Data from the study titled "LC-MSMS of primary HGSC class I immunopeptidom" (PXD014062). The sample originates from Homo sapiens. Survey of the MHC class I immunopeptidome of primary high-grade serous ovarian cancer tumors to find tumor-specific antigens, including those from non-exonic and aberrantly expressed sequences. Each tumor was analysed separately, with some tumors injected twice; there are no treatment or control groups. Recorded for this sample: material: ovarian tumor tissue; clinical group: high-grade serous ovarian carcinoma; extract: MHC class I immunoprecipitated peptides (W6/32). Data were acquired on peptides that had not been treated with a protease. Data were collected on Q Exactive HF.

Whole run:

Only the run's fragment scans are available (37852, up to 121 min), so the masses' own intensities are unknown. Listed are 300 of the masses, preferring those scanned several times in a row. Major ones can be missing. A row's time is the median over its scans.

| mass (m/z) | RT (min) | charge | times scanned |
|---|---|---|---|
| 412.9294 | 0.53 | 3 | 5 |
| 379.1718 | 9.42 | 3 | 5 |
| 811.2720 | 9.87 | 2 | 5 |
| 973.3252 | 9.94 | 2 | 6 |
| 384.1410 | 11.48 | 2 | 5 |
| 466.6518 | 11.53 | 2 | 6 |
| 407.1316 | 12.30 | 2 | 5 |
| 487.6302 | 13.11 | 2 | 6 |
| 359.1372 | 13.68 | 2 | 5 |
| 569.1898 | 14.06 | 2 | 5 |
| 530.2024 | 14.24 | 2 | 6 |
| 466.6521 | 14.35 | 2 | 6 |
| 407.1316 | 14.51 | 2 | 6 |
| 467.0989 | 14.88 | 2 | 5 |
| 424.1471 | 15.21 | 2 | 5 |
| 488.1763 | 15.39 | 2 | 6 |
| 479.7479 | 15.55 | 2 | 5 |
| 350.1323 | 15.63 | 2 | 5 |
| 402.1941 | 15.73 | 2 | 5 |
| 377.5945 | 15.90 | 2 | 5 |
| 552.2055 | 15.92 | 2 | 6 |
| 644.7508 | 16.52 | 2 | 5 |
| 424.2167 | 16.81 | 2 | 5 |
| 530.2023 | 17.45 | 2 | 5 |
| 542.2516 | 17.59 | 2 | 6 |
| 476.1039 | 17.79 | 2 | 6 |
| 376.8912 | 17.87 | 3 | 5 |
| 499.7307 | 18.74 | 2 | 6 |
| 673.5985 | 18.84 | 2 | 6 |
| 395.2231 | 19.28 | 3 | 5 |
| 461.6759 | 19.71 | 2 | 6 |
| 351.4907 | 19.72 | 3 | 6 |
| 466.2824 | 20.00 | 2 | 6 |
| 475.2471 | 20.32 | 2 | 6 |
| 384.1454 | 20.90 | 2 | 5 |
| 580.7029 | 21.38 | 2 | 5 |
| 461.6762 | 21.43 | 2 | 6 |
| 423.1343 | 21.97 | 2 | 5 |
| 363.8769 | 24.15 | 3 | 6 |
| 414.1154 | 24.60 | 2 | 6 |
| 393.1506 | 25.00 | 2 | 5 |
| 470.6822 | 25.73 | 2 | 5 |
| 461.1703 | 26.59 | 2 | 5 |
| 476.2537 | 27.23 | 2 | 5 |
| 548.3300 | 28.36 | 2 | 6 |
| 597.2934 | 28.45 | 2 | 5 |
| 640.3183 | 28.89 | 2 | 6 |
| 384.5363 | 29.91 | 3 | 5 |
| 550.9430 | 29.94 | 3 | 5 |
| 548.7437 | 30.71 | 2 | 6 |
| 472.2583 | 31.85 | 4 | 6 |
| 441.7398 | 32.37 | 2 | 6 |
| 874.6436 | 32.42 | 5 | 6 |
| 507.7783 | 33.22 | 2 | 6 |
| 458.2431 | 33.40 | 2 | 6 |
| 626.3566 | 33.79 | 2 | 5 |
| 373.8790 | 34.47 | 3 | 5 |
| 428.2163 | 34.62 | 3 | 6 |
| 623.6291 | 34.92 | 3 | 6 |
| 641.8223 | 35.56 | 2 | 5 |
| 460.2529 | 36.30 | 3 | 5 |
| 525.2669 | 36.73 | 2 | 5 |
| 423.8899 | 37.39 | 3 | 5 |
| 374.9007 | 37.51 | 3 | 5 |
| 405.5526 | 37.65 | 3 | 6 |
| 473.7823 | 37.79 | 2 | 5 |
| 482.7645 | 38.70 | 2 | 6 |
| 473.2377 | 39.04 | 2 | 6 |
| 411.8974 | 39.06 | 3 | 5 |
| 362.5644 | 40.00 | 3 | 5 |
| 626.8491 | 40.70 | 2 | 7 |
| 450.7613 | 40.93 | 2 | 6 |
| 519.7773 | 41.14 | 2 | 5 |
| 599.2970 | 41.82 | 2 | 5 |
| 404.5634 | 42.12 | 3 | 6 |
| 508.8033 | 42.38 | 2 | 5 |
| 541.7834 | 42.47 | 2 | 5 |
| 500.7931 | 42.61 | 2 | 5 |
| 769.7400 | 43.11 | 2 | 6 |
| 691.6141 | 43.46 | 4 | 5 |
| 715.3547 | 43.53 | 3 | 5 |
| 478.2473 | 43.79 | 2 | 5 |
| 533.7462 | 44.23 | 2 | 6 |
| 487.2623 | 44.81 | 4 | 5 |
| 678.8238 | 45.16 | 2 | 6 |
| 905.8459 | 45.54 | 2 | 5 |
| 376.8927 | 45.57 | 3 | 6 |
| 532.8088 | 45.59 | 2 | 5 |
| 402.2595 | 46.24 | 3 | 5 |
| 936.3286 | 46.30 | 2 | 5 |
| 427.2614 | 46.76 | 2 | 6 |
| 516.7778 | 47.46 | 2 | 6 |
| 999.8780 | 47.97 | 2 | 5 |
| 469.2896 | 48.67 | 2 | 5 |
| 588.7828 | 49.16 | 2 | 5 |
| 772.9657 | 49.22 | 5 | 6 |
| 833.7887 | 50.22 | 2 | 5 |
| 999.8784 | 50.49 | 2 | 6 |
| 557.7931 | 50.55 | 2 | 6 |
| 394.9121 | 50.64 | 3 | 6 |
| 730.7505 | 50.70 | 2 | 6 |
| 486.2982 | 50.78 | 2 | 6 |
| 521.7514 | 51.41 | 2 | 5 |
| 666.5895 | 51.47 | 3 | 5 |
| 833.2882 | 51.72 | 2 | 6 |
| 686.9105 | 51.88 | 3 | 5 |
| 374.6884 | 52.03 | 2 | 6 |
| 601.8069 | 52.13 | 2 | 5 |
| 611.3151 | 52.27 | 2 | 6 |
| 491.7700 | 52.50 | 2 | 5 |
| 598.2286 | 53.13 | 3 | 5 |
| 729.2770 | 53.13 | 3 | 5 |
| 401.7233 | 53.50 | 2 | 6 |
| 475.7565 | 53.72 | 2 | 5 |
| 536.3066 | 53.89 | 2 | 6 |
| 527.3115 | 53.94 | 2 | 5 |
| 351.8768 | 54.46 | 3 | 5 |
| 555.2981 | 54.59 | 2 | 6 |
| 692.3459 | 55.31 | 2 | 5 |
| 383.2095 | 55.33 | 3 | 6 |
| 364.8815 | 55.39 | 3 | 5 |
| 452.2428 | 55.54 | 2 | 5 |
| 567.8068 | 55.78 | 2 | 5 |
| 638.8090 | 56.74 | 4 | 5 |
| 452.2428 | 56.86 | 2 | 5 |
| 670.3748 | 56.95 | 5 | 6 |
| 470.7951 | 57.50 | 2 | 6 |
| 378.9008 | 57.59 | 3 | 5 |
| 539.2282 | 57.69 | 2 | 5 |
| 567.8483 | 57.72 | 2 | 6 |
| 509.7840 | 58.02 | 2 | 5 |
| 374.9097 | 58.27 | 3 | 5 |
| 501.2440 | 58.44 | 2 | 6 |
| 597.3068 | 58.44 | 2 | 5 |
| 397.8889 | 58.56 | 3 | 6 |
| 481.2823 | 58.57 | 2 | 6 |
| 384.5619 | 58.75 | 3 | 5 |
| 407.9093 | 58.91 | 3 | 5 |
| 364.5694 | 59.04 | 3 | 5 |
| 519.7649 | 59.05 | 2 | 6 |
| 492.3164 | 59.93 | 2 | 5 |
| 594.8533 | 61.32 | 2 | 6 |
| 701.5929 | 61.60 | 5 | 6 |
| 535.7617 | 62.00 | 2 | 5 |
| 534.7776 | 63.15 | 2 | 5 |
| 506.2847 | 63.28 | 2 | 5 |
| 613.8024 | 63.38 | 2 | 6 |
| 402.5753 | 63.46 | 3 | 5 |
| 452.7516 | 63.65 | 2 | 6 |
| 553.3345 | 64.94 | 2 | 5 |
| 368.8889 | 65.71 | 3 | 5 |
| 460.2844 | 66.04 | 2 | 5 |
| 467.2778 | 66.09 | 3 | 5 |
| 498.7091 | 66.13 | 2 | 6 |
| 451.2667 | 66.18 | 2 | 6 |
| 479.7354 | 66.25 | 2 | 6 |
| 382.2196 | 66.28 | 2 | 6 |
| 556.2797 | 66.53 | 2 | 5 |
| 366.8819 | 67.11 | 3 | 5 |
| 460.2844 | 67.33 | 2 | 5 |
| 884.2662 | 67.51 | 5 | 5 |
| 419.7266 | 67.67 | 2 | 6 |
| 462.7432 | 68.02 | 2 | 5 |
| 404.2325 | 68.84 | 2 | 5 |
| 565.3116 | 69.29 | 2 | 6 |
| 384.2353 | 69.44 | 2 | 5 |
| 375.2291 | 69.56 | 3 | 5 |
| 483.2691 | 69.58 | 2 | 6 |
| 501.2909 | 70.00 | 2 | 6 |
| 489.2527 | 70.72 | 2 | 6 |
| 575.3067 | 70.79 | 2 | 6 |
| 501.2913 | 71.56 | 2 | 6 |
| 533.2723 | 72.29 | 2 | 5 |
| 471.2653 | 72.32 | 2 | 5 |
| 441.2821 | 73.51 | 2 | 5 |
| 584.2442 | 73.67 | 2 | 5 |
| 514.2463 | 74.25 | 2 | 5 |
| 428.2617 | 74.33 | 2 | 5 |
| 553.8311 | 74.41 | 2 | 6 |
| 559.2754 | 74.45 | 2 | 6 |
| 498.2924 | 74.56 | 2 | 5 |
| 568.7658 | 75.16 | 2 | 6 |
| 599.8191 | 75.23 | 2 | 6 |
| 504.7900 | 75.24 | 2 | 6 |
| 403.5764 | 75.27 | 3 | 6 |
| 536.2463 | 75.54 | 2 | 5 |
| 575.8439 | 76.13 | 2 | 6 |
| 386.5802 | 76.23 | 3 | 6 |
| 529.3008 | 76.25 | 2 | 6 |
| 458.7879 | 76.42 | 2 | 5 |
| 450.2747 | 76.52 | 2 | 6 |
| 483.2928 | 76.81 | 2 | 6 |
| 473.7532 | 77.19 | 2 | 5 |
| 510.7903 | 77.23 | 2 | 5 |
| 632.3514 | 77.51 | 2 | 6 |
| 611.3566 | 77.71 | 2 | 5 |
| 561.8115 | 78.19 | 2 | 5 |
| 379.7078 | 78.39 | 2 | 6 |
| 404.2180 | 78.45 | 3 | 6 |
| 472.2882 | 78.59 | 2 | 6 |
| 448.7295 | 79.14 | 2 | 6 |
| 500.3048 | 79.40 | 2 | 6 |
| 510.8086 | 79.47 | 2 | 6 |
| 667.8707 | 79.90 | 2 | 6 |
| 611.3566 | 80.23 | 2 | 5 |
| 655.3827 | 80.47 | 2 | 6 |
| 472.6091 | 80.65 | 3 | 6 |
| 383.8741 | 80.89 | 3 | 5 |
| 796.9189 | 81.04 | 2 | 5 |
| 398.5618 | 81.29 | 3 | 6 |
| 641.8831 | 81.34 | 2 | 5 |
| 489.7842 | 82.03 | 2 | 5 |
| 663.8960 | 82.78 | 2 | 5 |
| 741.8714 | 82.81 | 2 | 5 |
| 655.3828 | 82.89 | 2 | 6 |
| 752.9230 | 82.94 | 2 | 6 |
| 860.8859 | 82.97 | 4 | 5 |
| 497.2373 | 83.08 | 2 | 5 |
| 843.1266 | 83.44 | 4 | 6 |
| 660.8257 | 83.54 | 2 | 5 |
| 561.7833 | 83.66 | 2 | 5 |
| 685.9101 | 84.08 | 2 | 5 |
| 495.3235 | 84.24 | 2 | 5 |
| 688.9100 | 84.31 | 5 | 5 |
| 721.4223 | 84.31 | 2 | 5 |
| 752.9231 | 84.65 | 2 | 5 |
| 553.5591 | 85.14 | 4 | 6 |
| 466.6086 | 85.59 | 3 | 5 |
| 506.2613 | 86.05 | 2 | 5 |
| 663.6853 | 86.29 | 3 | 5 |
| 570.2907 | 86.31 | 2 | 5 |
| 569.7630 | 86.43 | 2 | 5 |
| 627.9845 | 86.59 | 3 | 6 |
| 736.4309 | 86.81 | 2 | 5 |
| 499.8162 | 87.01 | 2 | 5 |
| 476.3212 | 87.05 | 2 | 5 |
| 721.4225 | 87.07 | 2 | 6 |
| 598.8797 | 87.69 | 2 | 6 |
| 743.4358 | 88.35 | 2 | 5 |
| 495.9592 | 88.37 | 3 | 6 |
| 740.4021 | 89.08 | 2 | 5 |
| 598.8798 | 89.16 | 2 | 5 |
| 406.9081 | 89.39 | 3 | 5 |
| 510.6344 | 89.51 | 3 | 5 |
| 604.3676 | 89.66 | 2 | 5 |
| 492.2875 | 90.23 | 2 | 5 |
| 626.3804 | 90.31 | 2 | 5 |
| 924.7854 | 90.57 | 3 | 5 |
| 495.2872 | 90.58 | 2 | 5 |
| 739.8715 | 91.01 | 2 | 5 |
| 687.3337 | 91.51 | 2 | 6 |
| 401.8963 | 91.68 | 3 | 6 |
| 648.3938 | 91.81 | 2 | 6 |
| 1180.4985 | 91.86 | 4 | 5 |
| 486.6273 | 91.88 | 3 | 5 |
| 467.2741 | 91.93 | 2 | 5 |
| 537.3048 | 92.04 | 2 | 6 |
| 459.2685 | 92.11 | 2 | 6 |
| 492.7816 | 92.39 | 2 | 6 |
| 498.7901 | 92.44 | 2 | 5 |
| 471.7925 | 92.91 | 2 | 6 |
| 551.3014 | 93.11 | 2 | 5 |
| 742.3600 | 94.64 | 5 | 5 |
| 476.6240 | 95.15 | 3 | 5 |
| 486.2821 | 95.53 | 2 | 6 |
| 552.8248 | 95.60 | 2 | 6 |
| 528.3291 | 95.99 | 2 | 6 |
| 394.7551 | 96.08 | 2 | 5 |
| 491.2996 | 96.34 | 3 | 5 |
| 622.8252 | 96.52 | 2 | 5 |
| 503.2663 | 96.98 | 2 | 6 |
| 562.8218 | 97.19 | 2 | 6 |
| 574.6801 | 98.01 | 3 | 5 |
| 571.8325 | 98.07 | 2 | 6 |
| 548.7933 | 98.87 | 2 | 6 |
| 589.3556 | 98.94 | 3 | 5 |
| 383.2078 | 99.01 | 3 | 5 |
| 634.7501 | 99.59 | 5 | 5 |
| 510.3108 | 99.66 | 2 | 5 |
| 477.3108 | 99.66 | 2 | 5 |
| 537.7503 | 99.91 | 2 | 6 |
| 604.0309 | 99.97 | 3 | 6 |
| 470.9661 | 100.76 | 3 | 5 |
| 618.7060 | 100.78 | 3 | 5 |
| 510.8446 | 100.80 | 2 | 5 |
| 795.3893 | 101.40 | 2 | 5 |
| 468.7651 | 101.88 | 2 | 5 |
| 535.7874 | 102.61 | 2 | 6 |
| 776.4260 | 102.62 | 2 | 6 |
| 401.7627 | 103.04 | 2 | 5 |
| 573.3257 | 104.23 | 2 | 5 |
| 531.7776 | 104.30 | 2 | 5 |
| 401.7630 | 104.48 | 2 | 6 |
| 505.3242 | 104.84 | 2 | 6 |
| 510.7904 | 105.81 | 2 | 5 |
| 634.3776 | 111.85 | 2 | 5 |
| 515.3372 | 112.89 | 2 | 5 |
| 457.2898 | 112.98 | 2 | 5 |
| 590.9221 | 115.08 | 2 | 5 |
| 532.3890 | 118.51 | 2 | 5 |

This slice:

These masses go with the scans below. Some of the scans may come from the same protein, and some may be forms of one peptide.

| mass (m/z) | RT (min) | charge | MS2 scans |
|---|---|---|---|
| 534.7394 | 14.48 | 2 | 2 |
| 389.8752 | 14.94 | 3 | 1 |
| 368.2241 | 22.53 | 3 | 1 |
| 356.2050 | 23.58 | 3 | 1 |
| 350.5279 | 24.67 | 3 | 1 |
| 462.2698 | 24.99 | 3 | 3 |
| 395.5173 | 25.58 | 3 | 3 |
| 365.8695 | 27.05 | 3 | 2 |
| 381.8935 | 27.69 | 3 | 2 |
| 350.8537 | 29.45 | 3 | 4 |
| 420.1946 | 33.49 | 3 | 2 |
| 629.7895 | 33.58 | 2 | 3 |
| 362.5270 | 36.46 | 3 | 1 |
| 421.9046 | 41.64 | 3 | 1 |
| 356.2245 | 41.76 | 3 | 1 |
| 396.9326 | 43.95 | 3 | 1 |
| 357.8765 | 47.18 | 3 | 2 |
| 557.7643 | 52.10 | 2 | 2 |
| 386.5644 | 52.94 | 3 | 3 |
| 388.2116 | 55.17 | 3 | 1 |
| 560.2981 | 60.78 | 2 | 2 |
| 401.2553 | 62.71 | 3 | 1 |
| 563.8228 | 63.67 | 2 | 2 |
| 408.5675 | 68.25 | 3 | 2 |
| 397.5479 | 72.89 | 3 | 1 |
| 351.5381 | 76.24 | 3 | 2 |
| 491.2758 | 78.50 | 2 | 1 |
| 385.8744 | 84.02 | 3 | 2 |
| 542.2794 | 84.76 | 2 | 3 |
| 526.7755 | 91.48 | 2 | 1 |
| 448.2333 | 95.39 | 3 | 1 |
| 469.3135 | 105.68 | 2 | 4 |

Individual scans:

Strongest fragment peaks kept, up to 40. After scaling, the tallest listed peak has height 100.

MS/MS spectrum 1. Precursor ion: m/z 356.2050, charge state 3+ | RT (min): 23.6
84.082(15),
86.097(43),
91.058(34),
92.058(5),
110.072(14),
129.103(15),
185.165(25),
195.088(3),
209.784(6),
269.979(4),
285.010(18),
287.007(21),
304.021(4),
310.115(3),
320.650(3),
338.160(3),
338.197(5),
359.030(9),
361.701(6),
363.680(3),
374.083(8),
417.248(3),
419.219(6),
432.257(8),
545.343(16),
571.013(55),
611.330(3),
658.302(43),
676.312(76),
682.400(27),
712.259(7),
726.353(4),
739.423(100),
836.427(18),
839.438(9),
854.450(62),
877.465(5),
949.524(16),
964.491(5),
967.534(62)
Peak identities: {"432.257": "y(3)", "545.343": "y(4)", "682.400": "y(5)", "739.423": "y(6)", "854.450": "y(7)", "967.534": "y(8)", "129.103": "y(1)-H2O", "361.701": "y(6)-NH3²⁺", "419.219": "y(7)-NH3²⁺", "949.524": "y(8)-H2O", "185.165": "a(2)", "195.088": "internal-GH", "310.115": "internal-DGH", "84.082": "Imm-K-NH3", "86.097": "Imm-L/I", "110.072": "Imm-H"}
Peptide: VLDGHLREK, probability 99%
Source protein: Desmoplakin (DSP, P15924)

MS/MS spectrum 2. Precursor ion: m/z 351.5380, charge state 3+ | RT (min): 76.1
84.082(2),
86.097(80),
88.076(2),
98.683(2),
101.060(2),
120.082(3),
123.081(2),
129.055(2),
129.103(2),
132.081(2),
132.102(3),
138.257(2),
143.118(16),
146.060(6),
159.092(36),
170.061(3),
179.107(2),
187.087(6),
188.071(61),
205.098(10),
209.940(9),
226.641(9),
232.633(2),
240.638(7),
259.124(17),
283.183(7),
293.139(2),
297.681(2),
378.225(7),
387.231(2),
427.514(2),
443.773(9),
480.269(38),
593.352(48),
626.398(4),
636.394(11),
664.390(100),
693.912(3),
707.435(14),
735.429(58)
Peak identities: {"205.098": "y(1)", "480.269": "b(4)", "240.638": "b(4)²⁺", "593.352": "b(5)", "664.390": "b(6)", "735.429": "b(7)", "187.087": "y(1)-H2O", "636.394": "a(6)", "707.435": "a(7)", "86.097": "Imm-L/I", "159.092": "Imm-W"}
Peptide: VRSHLAALW, probability 99%
Source protein: Basigin (BSG, P35613)

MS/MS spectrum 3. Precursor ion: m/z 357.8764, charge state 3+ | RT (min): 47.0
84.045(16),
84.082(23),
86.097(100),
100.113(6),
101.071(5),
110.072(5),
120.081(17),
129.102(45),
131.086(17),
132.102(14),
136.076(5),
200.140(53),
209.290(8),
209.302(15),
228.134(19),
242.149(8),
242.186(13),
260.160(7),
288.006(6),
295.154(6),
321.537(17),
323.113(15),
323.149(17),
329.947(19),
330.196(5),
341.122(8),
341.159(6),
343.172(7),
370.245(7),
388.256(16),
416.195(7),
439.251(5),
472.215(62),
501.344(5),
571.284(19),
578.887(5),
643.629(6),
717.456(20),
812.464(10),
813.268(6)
Peak identities: {"132.102": "y(1)", "260.160": "y(2)", "388.256": "y(3)", "501.344": "y(4)", "343.172": "b(3)", "472.215": "b(4)", "571.284": "b(5)", "812.464": "b(7)", "242.149": "y(2)-H2O", "370.245": "y(3)-H2O", "84.045": "Imm-E-H2O", "84.082": "Imm-K-NH3", "86.097": "Imm-L/I", "101.071": "Imm-Q"}
Peptide: ARDEVIKQL, probability 99%
Source protein: Myosin-10 (MYH10, P35580)

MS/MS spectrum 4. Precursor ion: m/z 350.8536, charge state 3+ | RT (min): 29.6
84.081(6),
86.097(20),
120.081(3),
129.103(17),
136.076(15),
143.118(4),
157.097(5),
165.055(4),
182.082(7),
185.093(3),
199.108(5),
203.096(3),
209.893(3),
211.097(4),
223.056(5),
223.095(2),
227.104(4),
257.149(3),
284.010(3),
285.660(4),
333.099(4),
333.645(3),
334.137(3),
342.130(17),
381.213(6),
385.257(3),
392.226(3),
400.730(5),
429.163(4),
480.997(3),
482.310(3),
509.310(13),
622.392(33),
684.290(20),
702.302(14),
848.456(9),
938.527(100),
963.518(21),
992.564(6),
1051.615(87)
Peak identities: {"182.082": "y(1)", "381.213": "y(3)", "509.310": "y(4)", "622.392": "y(5)", "963.518": "y(8)", "185.093": "b(2)", "429.163": "b(4)", "848.456": "y(7)-H2O", "157.097": "a(2)", "342.130": "internal-PED", "84.081": "Imm-K-NH3", "86.097": "Imm-L/I", "136.076": "Imm-Y"}
Peptide: SPEDIKKAY, probability 99%
Source protein: DnaJ homolog subfamily B member 6 (DNAJB6, O75190) (or a close relative)

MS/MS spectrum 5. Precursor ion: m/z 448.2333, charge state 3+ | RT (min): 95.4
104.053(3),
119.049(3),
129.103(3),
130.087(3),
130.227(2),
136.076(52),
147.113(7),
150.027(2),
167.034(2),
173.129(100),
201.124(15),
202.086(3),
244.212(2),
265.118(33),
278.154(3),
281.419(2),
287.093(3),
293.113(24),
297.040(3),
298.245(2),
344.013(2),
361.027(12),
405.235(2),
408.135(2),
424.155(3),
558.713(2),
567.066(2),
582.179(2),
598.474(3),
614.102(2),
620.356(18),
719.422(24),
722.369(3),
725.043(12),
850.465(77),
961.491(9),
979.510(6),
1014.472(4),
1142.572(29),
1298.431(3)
Peak identities: {"147.113": "y(1)", "278.154": "y(2)", "620.356": "y(5)", "719.422": "y(6)", "850.465": "y(7)", "979.510": "y(8)", "1142.572": "y(9)", "201.124": "b(2)", "129.103": "y(1)-H2O", "130.087": "y(1)-NH3", "961.491": "y(8)-H2O", "173.129": "a(2)", "265.118": "internal-YE-CO", "293.113": "internal-YE", "424.155": "internal-YEM", "104.053": "Imm-M", "136.076": "Imm-Y"}
Peptide: SLYEMVSRVMK, probability 99%
Source protein: FACT complex subunit SSRP1 (SSRP1, Q08945)

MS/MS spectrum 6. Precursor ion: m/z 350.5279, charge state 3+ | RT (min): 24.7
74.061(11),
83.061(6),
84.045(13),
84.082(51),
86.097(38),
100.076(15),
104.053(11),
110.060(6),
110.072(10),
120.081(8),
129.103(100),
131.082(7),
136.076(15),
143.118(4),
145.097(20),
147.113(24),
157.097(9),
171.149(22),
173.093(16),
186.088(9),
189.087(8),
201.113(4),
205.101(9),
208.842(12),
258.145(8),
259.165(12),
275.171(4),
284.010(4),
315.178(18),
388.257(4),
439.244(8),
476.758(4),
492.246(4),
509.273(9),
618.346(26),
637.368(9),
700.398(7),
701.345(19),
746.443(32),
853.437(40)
Peak identities: {"147.113": "y(1)", "74.061": "y(1)²⁺", "275.171": "y(2)", "388.257": "y(3)", "618.346": "y(5)", "746.443": "y(6)", "439.244": "y(7)²⁺", "173.093": "b(2)", "129.103": "y(1)-H2O", "258.145": "y(2)-NH3", "145.097": "a(2)", "84.045": "Imm-E-H2O", "84.082": "Imm-K-NH3", "86.097": "Imm-L/I", "104.053": "Imm-M"}
Peptide: ATMKTELQK, probability 99%
Source protein: Desmoplakin (DSP, P15924)

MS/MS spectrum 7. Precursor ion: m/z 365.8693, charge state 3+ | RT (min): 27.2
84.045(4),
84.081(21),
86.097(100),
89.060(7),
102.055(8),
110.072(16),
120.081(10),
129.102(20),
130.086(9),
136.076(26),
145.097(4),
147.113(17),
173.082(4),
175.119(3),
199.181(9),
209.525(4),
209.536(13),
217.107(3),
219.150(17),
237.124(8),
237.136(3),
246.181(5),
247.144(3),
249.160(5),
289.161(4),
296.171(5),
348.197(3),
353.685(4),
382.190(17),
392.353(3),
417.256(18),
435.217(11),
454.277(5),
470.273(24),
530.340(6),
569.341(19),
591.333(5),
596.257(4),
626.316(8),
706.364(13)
Peak identities: {"147.113": "y(1)", "246.181": "y(2)", "454.277": "y(4)", "591.333": "y(5)", "296.171": "y(5)²⁺", "706.364": "y(6)", "353.685": "y(6)²⁺", "435.217": "y(7)²⁺", "129.102": "y(1)-H2O", "130.086": "y(1)-NH3", "199.181": "a(2)", "237.136": "internal-HV", "84.081": "Imm-K-NH3", "86.097": "Imm-L/I", "110.072": "Imm-H", "136.076": "Imm-Y"}
Peptide: ILYDHAHVK, probability 99%
Source protein: Ornithine decarboxylase (ODC1, P11926)

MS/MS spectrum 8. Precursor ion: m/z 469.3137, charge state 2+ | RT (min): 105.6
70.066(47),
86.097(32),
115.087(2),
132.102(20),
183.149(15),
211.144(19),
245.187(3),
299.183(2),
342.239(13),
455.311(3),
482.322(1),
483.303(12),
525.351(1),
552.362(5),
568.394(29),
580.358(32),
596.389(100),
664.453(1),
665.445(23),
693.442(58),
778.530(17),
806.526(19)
Peak identities: {"132.102": "y(1)", "245.187": "y(2)", "342.239": "y(3)", "299.183": "b(3)", "483.303": "b(5)", "596.389": "b(6)", "693.442": "b(7)", "806.526": "b(8)", "115.087": "a(2)", "455.311": "a(5)", "568.394": "a(6)", "665.445": "a(7)", "778.530": "a(8)", "183.149": "internal-LP-CO", "211.144": "internal-LP", "70.066": "Imm-P", "86.097": "Imm-L/I"}
Peptide: AARALLPLL, probability 99%
Source protein: Collagen alpha-1(VI) chain (COL6A1, P12109)

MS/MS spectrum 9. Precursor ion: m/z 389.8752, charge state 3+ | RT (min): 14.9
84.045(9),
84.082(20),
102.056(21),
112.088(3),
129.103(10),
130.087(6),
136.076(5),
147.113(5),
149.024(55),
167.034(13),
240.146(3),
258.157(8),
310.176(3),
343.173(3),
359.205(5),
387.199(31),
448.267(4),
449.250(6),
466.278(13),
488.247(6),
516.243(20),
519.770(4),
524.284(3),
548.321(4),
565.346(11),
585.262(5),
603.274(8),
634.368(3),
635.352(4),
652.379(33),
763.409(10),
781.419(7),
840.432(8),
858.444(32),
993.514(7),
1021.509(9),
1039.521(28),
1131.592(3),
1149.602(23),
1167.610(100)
Peak identities: {"147.113": "y(1)", "310.176": "y(2)", "466.278": "y(3)", "565.346": "y(4)", "652.379": "y(5)", "781.419": "y(6)", "258.157": "b(2)", "387.199": "b(3)", "516.243": "b(4)", "603.274": "b(5)", "858.444": "b(7)", "1021.509": "b(8)", "129.103": "y(1)-H2O", "130.087": "y(1)-NH3", "448.267": "y(3)-H2O", "449.250": "y(3)-NH3", "548.321": "y(4)-NH3", "634.368": "y(5)-H2O", "635.352": "y(5)-NH3", "763.409": "y(6)-H2O", "240.146": "b(2)-H2O", "585.262": "b(5)-H2O", "840.432": "b(7)-H2O", "359.205": "a(3)", "488.247": "a(4)", "993.514": "a(8)", "1167.610": "p", "84.045": "Imm-E-H2O", "84.082": "Imm-K-NH3", "102.056": "Imm-E", "112.088": "Imm-R-NH3", "136.076": "Imm-Y"}
Peptide: RTEESVRYK, probability 99%
Source protein: Desmoplakin (DSP, P15924)

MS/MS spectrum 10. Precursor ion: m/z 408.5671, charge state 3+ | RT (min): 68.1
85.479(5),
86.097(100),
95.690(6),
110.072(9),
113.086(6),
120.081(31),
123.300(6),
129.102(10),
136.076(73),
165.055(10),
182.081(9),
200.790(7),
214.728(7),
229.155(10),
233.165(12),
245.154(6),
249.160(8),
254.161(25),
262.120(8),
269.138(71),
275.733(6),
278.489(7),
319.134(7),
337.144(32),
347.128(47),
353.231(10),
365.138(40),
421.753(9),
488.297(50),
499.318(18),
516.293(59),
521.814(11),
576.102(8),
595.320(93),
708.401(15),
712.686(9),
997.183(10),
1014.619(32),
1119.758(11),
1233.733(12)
Peak identities: {"182.081": "y(1)", "595.320": "y(5)", "708.401": "y(6)", "254.161": "b(2)", "353.231": "b(3)", "516.293": "b(4)", "421.753": "b(7)²⁺", "521.814": "b(9)²⁺", "488.297": "a(4)", "86.097": "Imm-L/I", "136.076": "Imm-Y"}
Peptide: PRVYIGRLSY, probability 99%
Source protein: Serine/arginine-rich splicing factor 6 (SRSF6, Q13247) (or a close relative)

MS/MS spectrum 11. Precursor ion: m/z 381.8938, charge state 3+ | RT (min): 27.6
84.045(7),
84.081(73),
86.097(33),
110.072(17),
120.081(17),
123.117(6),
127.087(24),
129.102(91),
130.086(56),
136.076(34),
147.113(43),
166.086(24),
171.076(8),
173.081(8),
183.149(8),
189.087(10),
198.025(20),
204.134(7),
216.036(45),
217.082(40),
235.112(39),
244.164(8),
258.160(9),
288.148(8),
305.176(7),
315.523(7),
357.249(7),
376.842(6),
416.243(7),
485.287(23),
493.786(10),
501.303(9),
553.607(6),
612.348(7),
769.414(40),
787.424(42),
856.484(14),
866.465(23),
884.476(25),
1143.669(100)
Peak identities: {"147.113": "y(1)", "357.249": "y(3)", "501.303": "y(5)", "288.148": "b(2)", "416.243": "b(3)", "258.160": "b(4)²⁺", "787.424": "b(7)", "884.476": "b(8)", "129.102": "y(1)-H2O", "130.086": "y(1)-NH3", "769.414": "b(7)-H2O", "866.465": "b(8)-H2O", "856.484": "a(8)", "1143.669": "p", "84.045": "Imm-Q-NH3", "84.081": "Imm-K-NH3", "86.097": "Imm-L/I"}
Peptide: RMKVQGSPLK, probability 99%
Source protein: A-kinase anchor protein 12 (AKAP12, Q02952)

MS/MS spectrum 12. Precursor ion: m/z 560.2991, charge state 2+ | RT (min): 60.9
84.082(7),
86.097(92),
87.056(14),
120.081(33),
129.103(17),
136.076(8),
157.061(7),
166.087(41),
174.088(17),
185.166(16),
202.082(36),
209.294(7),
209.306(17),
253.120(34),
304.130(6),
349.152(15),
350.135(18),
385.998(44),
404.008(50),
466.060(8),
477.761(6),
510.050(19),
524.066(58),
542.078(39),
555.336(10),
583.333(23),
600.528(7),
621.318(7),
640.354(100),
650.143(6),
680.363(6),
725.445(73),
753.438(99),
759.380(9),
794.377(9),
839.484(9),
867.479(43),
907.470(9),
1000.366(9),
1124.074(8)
Peak identities: {"166.087": "y(1)", "253.120": "y(2)", "583.333": "b(6)", "640.354": "b(7)", "753.438": "b(8)", "867.479": "b(9)", "477.761": "b(10)²⁺", "349.152": "y(3)-H2O", "350.135": "y(3)-NH3", "555.336": "a(6)", "725.445": "a(8)", "839.484": "a(9)", "174.088": "internal-NS-CO", "202.082": "internal-NS", "86.097": "Imm-L/I", "87.056": "Imm-N", "120.081": "Imm-F"}
Peptide: VRGGNVGINSF, probability 99%
Source protein: Fatty acid synthase (FASN, P49327)

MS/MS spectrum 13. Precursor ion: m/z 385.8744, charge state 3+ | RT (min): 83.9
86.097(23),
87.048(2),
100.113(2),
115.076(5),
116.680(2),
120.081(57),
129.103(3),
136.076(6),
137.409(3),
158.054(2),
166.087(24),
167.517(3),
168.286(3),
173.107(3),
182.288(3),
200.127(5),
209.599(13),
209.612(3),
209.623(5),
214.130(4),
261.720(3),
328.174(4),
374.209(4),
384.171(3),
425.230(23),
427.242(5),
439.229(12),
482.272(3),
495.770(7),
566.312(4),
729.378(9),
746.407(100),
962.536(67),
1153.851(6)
Peak identities: {"166.087": "y(1)", "566.312": "y(4)", "729.378": "y(5)", "214.130": "b(2)", "328.174": "b(3)", "427.242": "b(4)", "746.407": "b(6)", "439.229": "b(7)²⁺", "495.770": "b(8)²⁺", "86.097": "Imm-L/I", "120.081": "Imm-F", "136.076": "Imm-Y"}
Peptide: GRNVYRMLF, probability 99%
Source protein: Protein Red (IK, Q13123)

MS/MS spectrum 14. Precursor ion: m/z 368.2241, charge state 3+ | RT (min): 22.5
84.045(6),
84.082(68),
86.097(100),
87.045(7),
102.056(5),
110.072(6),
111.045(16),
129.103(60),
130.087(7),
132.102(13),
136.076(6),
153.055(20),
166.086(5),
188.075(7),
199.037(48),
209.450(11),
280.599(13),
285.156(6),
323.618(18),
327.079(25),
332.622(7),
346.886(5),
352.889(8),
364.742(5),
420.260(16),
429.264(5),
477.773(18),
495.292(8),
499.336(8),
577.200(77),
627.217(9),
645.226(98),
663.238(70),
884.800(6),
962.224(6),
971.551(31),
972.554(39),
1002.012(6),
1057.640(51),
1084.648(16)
Peak identities: {"132.102": "y(1)", "499.336": "b(4)", "364.742": "b(6)²⁺", "429.264": "b(7)²⁺", "420.260": "b(7)-H2O²⁺", "477.773": "b(8)-NH3²⁺", "84.045": "Imm-E-H2O", "84.082": "Imm-K-NH3", "86.097": "Imm-L/I", "102.056": "Imm-E"}
Peptide: TRLKTKENL, probability 98%
Source protein: Caveolae-associated protein 1 (CAVIN1, Q6NZI2)

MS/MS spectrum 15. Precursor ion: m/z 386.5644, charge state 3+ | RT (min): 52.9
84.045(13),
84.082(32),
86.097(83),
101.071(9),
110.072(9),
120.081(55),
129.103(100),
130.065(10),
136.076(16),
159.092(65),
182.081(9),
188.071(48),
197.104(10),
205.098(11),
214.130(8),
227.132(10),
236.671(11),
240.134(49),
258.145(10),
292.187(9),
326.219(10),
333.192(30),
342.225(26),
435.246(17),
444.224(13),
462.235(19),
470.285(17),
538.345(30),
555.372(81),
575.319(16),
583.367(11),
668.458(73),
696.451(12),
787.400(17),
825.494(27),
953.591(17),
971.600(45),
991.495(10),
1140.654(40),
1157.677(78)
Peak identities: {"205.098": "y(1)", "333.192": "y(2)", "462.235": "y(3)", "575.319": "y(4)", "214.130": "b(2)", "342.225": "b(3)", "470.285": "b(4)", "583.367": "b(5)", "292.187": "b(5)²⁺", "696.451": "b(6)", "825.494": "b(7)", "953.591": "b(8)", "444.224": "y(3)-H2O", "197.104": "b(2)-NH3", "227.132": "b(4)-NH3²⁺", "555.372": "a(5)", "668.458": "a(6)", "1157.677": "p", "84.045": "Imm-E-H2O", "84.082": "Imm-K-NH3", "86.097": "Imm-L/I", "101.071": "Imm-Q", "159.092": "Imm-W"}
Peptide: GRKQLLEKW, probability 99%
Source protein: Clathrin heavy chain 1 (CLTC, Q00610) (or a close relative)

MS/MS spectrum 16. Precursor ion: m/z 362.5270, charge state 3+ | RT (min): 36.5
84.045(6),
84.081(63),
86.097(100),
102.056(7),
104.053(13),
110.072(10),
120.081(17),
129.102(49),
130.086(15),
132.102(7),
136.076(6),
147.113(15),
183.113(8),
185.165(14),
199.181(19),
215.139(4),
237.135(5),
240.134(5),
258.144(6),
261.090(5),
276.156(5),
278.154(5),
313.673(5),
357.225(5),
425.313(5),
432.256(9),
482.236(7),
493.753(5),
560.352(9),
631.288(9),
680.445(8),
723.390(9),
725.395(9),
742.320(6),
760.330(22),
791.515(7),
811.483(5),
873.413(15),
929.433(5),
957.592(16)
Peak identities: {"631.288": "y(5)", "760.330": "y(6)", "873.413": "y(7)", "493.753": "y(8)²⁺", "261.090": "y(2)-H2O", "742.320": "y(6)-H2O", "185.165": "a(2)", "482.236": "internal-EKSH", "84.045": "Imm-E-H2O", "84.081": "Imm-K-NH3", "86.097": "Imm-L/I", "102.056": "Imm-E", "104.053": "Imm-M", "110.072": "Imm-H"}
Peptide: VLIEKSHEM, probability 99%
Source protein: Uveal autoantigen with coiled-coil domains and ankyrin repeats (UACA, Q9BZF9)

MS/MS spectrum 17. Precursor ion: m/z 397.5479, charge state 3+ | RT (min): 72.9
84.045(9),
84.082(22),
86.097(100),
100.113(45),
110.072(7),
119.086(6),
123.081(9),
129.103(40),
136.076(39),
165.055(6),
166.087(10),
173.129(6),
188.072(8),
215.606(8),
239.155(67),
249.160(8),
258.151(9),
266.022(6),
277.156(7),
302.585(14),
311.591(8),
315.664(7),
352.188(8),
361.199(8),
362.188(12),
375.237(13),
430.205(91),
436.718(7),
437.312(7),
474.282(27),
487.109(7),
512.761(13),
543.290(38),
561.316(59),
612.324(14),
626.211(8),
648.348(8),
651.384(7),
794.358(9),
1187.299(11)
Peak identities: {"361.199": "y(2)", "474.282": "y(3)", "561.316": "y(4)", "648.348": "y(5)", "430.205": "b(4)", "215.606": "b(4)²⁺", "543.290": "b(5)", "315.664": "b(6)²⁺", "86.097": "Imm-L/I"}
Peptide: TRGDLSSIRW, probability 99%
Source protein: Fatty acid synthase (FASN, P49327)

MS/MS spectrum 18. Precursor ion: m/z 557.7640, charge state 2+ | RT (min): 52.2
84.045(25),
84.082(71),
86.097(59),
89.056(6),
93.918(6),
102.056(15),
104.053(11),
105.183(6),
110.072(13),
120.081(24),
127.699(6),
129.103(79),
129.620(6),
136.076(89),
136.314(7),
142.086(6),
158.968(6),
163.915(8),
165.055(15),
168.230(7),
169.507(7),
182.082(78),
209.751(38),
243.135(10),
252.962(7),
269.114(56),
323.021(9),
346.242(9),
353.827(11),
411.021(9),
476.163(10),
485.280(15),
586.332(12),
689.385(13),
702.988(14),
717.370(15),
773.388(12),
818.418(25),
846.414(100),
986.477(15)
Peak identities: {"182.082": "y(1)", "269.114": "y(2)", "485.280": "b(5)", "586.332": "b(6)", "717.370": "b(7)", "846.414": "b(8)", "818.418": "a(8)", "84.045": "Imm-E-H2O", "86.097": "Imm-L/I", "102.056": "Imm-E", "104.053": "Imm-M", "136.076": "Imm-Y"}
Peptide: SRAGITMESY, probability 99%
Source protein: Cyclin-H (CCNH, P51946)

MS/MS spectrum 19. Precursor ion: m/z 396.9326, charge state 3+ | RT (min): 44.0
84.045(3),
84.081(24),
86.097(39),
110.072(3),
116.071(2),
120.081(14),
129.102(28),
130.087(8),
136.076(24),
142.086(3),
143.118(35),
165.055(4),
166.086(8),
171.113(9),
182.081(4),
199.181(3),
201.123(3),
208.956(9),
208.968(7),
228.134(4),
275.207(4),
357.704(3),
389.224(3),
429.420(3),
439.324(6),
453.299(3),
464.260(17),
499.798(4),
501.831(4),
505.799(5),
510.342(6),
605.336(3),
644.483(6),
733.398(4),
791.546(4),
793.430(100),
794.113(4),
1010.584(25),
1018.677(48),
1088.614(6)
Peak identities: {"275.207": "y(2)", "644.483": "y(5)", "791.546": "y(6)", "453.299": "y(7)²⁺", "1018.677": "y(8)", "171.113": "b(2)", "129.102": "y(1)-H2O", "130.087": "y(1)-NH3", "143.118": "a(2)", "84.081": "Imm-K-NH3", "86.097": "Imm-L/I", "120.081": "Imm-F"}
Peptide: AVLNFKLKKK, probability 99%
Source protein: Small integral membrane protein 7 (SMIM7, Q9BQ49)

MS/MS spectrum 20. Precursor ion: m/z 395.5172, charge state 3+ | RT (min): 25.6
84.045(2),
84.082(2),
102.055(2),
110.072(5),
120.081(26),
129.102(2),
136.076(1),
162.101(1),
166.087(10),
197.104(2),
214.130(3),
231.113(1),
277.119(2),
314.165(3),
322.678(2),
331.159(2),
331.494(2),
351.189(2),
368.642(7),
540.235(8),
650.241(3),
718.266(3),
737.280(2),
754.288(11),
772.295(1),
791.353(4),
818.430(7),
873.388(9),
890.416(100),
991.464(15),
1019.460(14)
Peak identities: {"166.087": "y(1)", "214.130": "b(2)", "351.189": "b(3)", "322.678": "b(5)²⁺", "890.416": "b(7)", "1019.460": "b(8)", "277.119": "y(2)-H2O", "197.104": "b(2)-NH3", "314.165": "b(5)-NH3²⁺", "873.388": "b(7)-NH3", "991.464": "a(8)", "540.235": "internal-HRMD", "84.045": "Imm-E-H2O", "102.055": "Imm-E", "110.072": "Imm-H", "120.081": "Imm-F"}
Peptide: GRHHRMDEF, probability 99%
Source protein: Histone deacetylase complex subunit SAP18 (SAP18, O00422)

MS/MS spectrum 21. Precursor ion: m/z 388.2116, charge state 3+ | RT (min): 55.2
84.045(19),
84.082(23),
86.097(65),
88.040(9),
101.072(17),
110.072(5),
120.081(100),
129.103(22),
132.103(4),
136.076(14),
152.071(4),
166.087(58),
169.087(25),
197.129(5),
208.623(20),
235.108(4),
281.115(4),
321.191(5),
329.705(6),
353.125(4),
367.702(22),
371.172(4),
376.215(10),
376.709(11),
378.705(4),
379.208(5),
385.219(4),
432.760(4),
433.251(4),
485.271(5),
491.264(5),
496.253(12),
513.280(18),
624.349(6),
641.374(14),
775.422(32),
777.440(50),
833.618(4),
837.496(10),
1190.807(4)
Peak identities: {"166.087": "y(1)", "281.115": "y(2)", "513.280": "b(4)", "641.374": "b(5)", "321.191": "b(5)²⁺", "385.219": "b(6)²⁺", "496.253": "b(4)-NH3", "624.349": "b(5)-NH3", "376.215": "b(6)-H2O²⁺", "376.709": "b(6)-NH3²⁺", "432.760": "b(7)-H2O²⁺", "433.251": "b(7)-NH3²⁺", "101.072": "a(1)", "485.271": "internal-IDKQ", "84.045": "Imm-Q-NH3", "84.082": "Imm-K-NH3", "86.097": "Imm-L/I", "88.040": "Imm-D", "120.081": "Imm-F"}
Peptide: QRIDKQIDF, probability 99%
Source protein: Desmoplakin (DSP, P15924)

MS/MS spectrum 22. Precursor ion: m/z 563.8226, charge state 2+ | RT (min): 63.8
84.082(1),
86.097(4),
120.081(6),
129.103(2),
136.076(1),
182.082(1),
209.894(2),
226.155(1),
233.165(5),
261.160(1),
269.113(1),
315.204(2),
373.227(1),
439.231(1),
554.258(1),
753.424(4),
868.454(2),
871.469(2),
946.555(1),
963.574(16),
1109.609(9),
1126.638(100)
Peak identities: {"182.082": "y(1)", "269.113": "y(2)", "871.469": "y(7)", "373.227": "b(6)²⁺", "1126.638": "p", "86.097": "Imm-L/I", "136.076": "Imm-Y"}
Peptide: RVYIGRLSY, probability 90%
Source protein: Serine/arginine-rich splicing factor 6 (SRSF6, Q13247) (or a close relative)

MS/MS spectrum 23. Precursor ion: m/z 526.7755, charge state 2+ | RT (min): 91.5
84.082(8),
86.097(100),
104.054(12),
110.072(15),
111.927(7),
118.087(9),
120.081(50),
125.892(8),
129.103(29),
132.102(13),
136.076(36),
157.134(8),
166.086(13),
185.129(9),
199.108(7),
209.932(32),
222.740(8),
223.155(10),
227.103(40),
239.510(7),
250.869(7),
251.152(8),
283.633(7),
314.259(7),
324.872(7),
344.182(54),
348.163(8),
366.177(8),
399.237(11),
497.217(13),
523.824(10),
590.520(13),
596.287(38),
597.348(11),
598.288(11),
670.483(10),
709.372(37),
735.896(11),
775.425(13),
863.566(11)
Peak identities: {"118.087": "y(1)", "344.182": "y(3)", "251.152": "b(2)", "366.177": "b(3)", "497.217": "b(4)", "596.287": "b(5)", "709.372": "b(6)", "348.163": "b(3)-H2O", "223.155": "a(2)", "199.108": "internal-PE-CO", "227.103": "internal-PE", "86.097": "Imm-L/I", "104.054": "Imm-M", "110.072": "Imm-H"}
Peptide: HLDMVLPEV, probability 99%
Source protein: Inositol hexakisphosphate kinase 1 (IP6K1, Q92551)

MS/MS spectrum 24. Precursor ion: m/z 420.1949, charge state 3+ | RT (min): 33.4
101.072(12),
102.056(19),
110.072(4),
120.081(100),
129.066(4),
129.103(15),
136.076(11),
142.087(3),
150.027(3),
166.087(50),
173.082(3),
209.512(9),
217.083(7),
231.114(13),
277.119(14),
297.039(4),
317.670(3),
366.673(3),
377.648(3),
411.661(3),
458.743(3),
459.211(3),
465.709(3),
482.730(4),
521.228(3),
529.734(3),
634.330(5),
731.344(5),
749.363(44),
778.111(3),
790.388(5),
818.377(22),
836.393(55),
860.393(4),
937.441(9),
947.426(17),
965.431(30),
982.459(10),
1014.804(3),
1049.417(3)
Peak identities: {"166.087": "y(1)", "634.330": "b(5)", "317.670": "b(5)²⁺", "749.363": "b(6)", "836.393": "b(7)", "965.431": "b(8)", "277.119": "y(2)-NH3", "731.344": "b(6)-H2O", "366.673": "b(6)-NH3²⁺", "818.377": "b(7)-H2O", "947.426": "b(8)-H2O", "937.441": "a(8)", "217.083": "internal-SE", "101.072": "Imm-Q", "102.056": "Imm-E", "120.081": "Imm-F", "136.076": "Imm-Y"}
Peptide: KRYGEDSEQF, probability 99%
Source protein: Renin receptor (ATP6AP2, O75787)

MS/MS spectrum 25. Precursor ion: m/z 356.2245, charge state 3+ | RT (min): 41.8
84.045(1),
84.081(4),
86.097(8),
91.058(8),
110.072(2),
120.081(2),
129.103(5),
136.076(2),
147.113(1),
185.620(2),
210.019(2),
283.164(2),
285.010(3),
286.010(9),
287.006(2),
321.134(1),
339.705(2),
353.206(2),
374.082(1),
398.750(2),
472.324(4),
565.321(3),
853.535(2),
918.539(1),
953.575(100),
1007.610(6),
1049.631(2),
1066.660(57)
Peak identities: {"472.324": "y(4)", "853.535": "y(7)", "185.620": "b(3)²⁺", "353.206": "b(3)-NH3", "918.539": "b(8)-NH3", "1066.660": "p", "84.045": "Imm-Q-NH3", "86.097": "Imm-L/I"}
Peptide: GRRPQALRL, probability 90%
Source protein: Tyrosine-protein phosphatase non-receptor type 23 (PTPN23, Q9H3S7)

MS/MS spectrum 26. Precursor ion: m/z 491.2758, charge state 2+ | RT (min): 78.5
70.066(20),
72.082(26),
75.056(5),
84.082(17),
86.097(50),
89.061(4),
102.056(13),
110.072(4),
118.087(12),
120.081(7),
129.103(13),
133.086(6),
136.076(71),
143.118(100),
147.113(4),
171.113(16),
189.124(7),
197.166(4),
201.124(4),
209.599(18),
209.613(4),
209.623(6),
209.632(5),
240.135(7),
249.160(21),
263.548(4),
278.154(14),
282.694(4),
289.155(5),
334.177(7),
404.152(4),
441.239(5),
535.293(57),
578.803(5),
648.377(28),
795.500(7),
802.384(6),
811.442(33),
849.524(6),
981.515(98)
Peak identities: {"147.113": "y(1)", "278.154": "y(2)", "535.293": "y(5)", "648.377": "y(6)", "811.442": "y(7)", "171.113": "b(2)", "334.177": "b(3)", "129.103": "y(1)-H2O", "143.118": "a(2)", "201.124": "internal-SI", "84.082": "Imm-K-NH3", "86.097": "Imm-L/I", "136.076": "Imm-Y"}
Peptide: GIYIGSIMK, probability 99%
Source protein: Segment polarity protein dishevelled homolog DVL-3 (DVL3, Q92997) (or a close relative)

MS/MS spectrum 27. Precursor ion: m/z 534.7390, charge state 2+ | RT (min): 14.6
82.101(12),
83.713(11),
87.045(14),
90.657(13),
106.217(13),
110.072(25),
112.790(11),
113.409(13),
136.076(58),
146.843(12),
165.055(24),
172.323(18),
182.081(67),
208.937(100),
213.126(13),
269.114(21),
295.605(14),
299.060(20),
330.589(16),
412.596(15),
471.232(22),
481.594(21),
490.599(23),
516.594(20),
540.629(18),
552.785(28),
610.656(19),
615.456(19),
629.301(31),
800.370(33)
Peak identities: {"182.081": "y(1)", "269.114": "y(2)", "471.232": "b(4)", "629.301": "b(6)", "800.370": "b(8)", "136.076": "Imm-Y"}
Peptide: GREQGTGNSY, probability 90%
Source protein: AF4/FMR2 family member 4 (AFF4, Q9UHB7)

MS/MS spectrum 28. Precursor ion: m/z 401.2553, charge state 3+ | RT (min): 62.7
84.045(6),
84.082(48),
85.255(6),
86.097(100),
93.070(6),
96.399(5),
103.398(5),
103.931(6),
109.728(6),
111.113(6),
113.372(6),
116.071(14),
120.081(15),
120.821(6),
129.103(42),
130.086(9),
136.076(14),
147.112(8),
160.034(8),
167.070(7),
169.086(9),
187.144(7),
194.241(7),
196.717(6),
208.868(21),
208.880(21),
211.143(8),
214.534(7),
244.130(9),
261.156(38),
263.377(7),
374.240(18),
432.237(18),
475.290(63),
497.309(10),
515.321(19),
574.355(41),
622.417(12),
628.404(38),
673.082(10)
Peak identities: {"147.112": "y(1)", "261.156": "y(2)", "374.240": "y(3)", "475.290": "y(4)", "574.355": "y(5)", "515.321": "b(5)", "628.404": "b(6)", "129.103": "y(1)-H2O", "130.086": "y(1)-NH3", "244.130": "y(2)-NH3", "211.143": "b(2)-NH3", "497.309": "b(5)-H2O", "84.082": "Imm-K-NH3", "86.097": "Imm-L/I"}
Peptide: KVLSSLVTLNK, probability 99%
Source protein: Rho guanine nucleotide exchange factor 7 (ARHGEF7, Q14155)

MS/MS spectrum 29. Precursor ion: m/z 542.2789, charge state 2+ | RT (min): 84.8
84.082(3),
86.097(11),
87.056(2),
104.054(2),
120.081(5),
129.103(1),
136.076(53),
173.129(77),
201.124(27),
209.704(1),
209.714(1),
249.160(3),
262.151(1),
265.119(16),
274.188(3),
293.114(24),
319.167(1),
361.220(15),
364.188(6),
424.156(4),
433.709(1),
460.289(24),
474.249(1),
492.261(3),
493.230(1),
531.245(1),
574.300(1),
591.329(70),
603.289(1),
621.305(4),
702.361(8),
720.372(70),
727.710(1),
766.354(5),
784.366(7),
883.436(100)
Relative to scan 5, this peptide measures about 259.13 Da lighter. The peaks in common include that scan's b(2). Shifted by that mass: scan 5's y(5) to 361.220 (y(3) here), y(6) to 460.289 (y(4) here), y(7) to 591.329 (y(5) here), y(8) to 720.372 (y(6) here), y(9) to 883.436 (y(7) here).
Peak identities: {"274.188": "y(2)", "361.220": "y(3)", "460.289": "y(4)", "591.329": "y(5)", "720.372": "y(6)", "883.436": "y(7)", "201.124": "b(2)", "364.188": "b(3)", "493.230": "b(4)", "574.300": "y(5)-NH3", "702.361": "y(6)-H2O", "433.709": "y(7)-NH3²⁺", "173.129": "a(2)", "265.119": "internal-YE-CO", "293.114": "internal-YE", "424.156": "internal-YEM", "474.249": "internal-MVSR", "86.097": "Imm-L/I", "104.054": "Imm-M", "136.076": "Imm-Y"}
Peptide: SLYEMVSRV, probability 99%
Source protein: FACT complex subunit SSRP1 (SSRP1, Q08945)

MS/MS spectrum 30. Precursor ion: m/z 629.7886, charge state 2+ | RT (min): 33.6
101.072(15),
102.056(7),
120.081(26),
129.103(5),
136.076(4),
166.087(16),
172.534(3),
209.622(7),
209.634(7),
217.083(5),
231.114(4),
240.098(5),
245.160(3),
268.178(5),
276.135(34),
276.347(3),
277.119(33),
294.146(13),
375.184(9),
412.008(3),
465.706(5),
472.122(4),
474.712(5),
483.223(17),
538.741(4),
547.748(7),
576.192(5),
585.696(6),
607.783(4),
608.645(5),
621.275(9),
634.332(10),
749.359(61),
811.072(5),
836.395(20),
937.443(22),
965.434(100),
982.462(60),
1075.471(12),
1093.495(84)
The same neutral mass as scan 24, in a different charge state and at about the same time. Recurring here: scan 24's b(5), b(6), b(7), b(8) and y(1).
Peak identities: {"166.087": "y(1)", "294.146": "y(2)", "634.332": "b(5)", "749.359": "b(6)", "375.184": "b(6)²⁺", "836.395": "b(7)", "965.434": "b(8)", "483.223": "b(8)²⁺", "1093.495": "b(9)", "276.135": "y(2)-H2O", "277.119": "y(2)-NH3", "268.178": "b(2)-NH3", "474.712": "b(8)-NH3²⁺", "538.741": "b(9)-NH3²⁺", "937.443": "a(8)", "621.275": "p-NH3²⁺", "217.083": "internal-SE", "101.072": "Imm-Q", "102.056": "Imm-E", "120.081": "Imm-F", "136.076": "Imm-Y"}
Peptide: KRYGEDSEQF, probability 99%
Source protein: Renin receptor (ATP6AP2, O75787)

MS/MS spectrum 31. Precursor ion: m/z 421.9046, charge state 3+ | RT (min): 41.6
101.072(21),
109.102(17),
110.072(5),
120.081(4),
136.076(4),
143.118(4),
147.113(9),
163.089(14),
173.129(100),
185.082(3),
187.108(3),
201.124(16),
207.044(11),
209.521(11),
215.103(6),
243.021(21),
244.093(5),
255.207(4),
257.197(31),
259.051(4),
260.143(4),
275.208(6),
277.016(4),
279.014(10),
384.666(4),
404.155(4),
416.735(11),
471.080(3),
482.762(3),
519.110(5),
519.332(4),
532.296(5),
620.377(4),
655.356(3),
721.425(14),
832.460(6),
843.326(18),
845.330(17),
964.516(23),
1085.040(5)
Peak identities: {"147.113": "y(1)", "275.208": "y(2)", "519.332": "y(4)", "620.377": "y(5)", "721.425": "y(6)", "964.516": "y(8)", "482.762": "y(8)²⁺", "532.296": "y(9)²⁺", "201.124": "b(2)", "257.197": "y(2)-H2O", "832.460": "y(7)-NH3", "416.735": "y(7)-NH3²⁺", "173.129": "a(2)", "187.108": "internal-VD-CO", "215.103": "internal-VD", "244.093": "internal-DQ", "260.143": "internal-MK", "101.072": "Imm-Q"}
Peptide: TVVDQTTLMKK, probability 99%
Source protein: Transformation/transcription domain-associated protein (TRRAP, Q9Y4A5)

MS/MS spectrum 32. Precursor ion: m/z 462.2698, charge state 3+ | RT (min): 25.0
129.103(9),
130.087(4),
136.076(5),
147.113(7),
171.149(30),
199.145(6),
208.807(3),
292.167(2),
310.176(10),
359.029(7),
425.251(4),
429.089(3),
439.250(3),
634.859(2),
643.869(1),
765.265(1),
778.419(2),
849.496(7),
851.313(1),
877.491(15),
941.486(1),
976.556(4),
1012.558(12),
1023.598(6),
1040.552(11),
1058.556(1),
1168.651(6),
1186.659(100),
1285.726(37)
Peak identities: {"147.113": "y(1)", "310.176": "y(2)", "1023.598": "y(9)", "1186.659": "y(10)", "1285.726": "y(11)", "199.145": "b(2)", "976.556": "b(9)", "129.103": "y(1)-H2O", "130.087": "y(1)-NH3", "292.167": "y(2)-H2O", "1168.651": "y(10)-H2O", "634.859": "y(11)-NH3²⁺", "171.149": "a(2)", "136.076": "Imm-Y"}
Peptide: VVYARSKTAVYK, probability 99%
Source protein: Caveolae-associated protein 1 (CAVIN1, Q6NZI2)

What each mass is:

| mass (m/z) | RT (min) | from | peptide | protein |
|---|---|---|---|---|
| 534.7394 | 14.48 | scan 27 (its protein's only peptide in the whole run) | GREQGTGNSY | AFF4 (rests on one peptide) |
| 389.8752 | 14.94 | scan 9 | RTEESVRYK | DSP |
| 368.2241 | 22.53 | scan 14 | TRLKTKENL | CAVIN1 |
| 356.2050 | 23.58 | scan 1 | VLDGHLREK | DSP |
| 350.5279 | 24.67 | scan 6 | ATMKTELQK | DSP |
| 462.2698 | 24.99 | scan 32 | VVYARSKTAVYK | CAVIN1 |
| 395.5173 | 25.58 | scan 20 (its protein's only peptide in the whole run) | GRHHRMDEF | SAP18 (rests on one peptide) |
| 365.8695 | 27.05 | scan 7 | ILYDHAHVK | ODC1 |
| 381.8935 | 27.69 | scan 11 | RMKVQGSPLK | AKAP12 |
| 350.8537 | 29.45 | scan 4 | SPEDIKKAY | DNAJB6 (or a close relative) |
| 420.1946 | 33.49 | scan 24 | KRYGEDSEQF | ATP6AP2 |
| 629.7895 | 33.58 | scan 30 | KRYGEDSEQF | ATP6AP2 |
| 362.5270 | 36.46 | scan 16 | VLIEKSHEM | UACA |
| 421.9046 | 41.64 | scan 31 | TVVDQTTLMKK | TRRAP |
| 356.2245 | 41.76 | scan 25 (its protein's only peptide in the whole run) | GRRPQALRL | PTPN23 (rests on one peptide) |
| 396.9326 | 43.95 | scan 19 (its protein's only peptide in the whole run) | AVLNFKLKKK | SMIM7 (rests on one peptide) |
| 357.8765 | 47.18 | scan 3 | ARDEVIKQL | MYH10 |
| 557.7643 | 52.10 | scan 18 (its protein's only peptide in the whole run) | SRAGITMESY | CCNH (rests on one peptide) |
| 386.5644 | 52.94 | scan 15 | GRKQLLEKW | CLTC (or a close relative) |
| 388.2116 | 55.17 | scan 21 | QRIDKQIDF | DSP |
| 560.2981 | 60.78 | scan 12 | VRGGNVGINSF | FASN |
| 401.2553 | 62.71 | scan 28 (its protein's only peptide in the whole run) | KVLSSLVTLNK | ARHGEF7 (rests on one peptide) |
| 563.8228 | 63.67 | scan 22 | RVYIGRLSY | SRSF6 (or a close relative) |
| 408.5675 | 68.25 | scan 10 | PRVYIGRLSY | SRSF6 (or a close relative) |
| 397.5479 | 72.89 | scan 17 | TRGDLSSIRW | FASN |
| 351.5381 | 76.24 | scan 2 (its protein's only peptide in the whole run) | VRSHLAALW | BSG (rests on one peptide) |
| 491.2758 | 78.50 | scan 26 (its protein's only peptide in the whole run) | GIYIGSIMK | DVL3 (or a close relative) (rests on one peptide) |
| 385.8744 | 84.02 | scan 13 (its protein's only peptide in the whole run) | GRNVYRMLF | IK (rests on one peptide) |
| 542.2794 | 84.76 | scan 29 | SLYEMVSRV | SSRP1 |
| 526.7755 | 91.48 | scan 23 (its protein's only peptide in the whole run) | HLDMVLPEV | IP6K1 (rests on one peptide) |
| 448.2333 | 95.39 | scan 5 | SLYEMVSRVMK | SSRP1 |
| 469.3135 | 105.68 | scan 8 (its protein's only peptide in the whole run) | AARALLPLL | COL6A1 (rests on one peptide) |

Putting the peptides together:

- Scans 1, 6, 9 and 21: 4 peptides of Desmoplakin (DSP, P15924). These scans cover residues 826-834, 868-876, 1458-1466 and 1639-1647 of its 2871 residues.
- Scans 5 and 29: 2 peptides of FACT complex subunit SSRP1 (SSRP1, Q08945). These scans cover residues 309-319 of its 709 residues.
- Scans 10 and 22: 2 peptides of Serine/arginine-rich splicing factor 6 (SRSF6, Q13247). These scans cover residues 2-11 of its 344 residues. Each could also come from a close relative.
- Scans 12 and 17: 2 peptides of Fatty acid synthase (FASN, P49327). These scans cover residues 383-393 and 1537-1546 of its 2511 residues.
- Scans 14 and 32: 2 peptides of Caveolae-associated protein 1 (CAVIN1, Q6NZI2). These scans cover residues 255-263 and 306-317 of its 390 residues.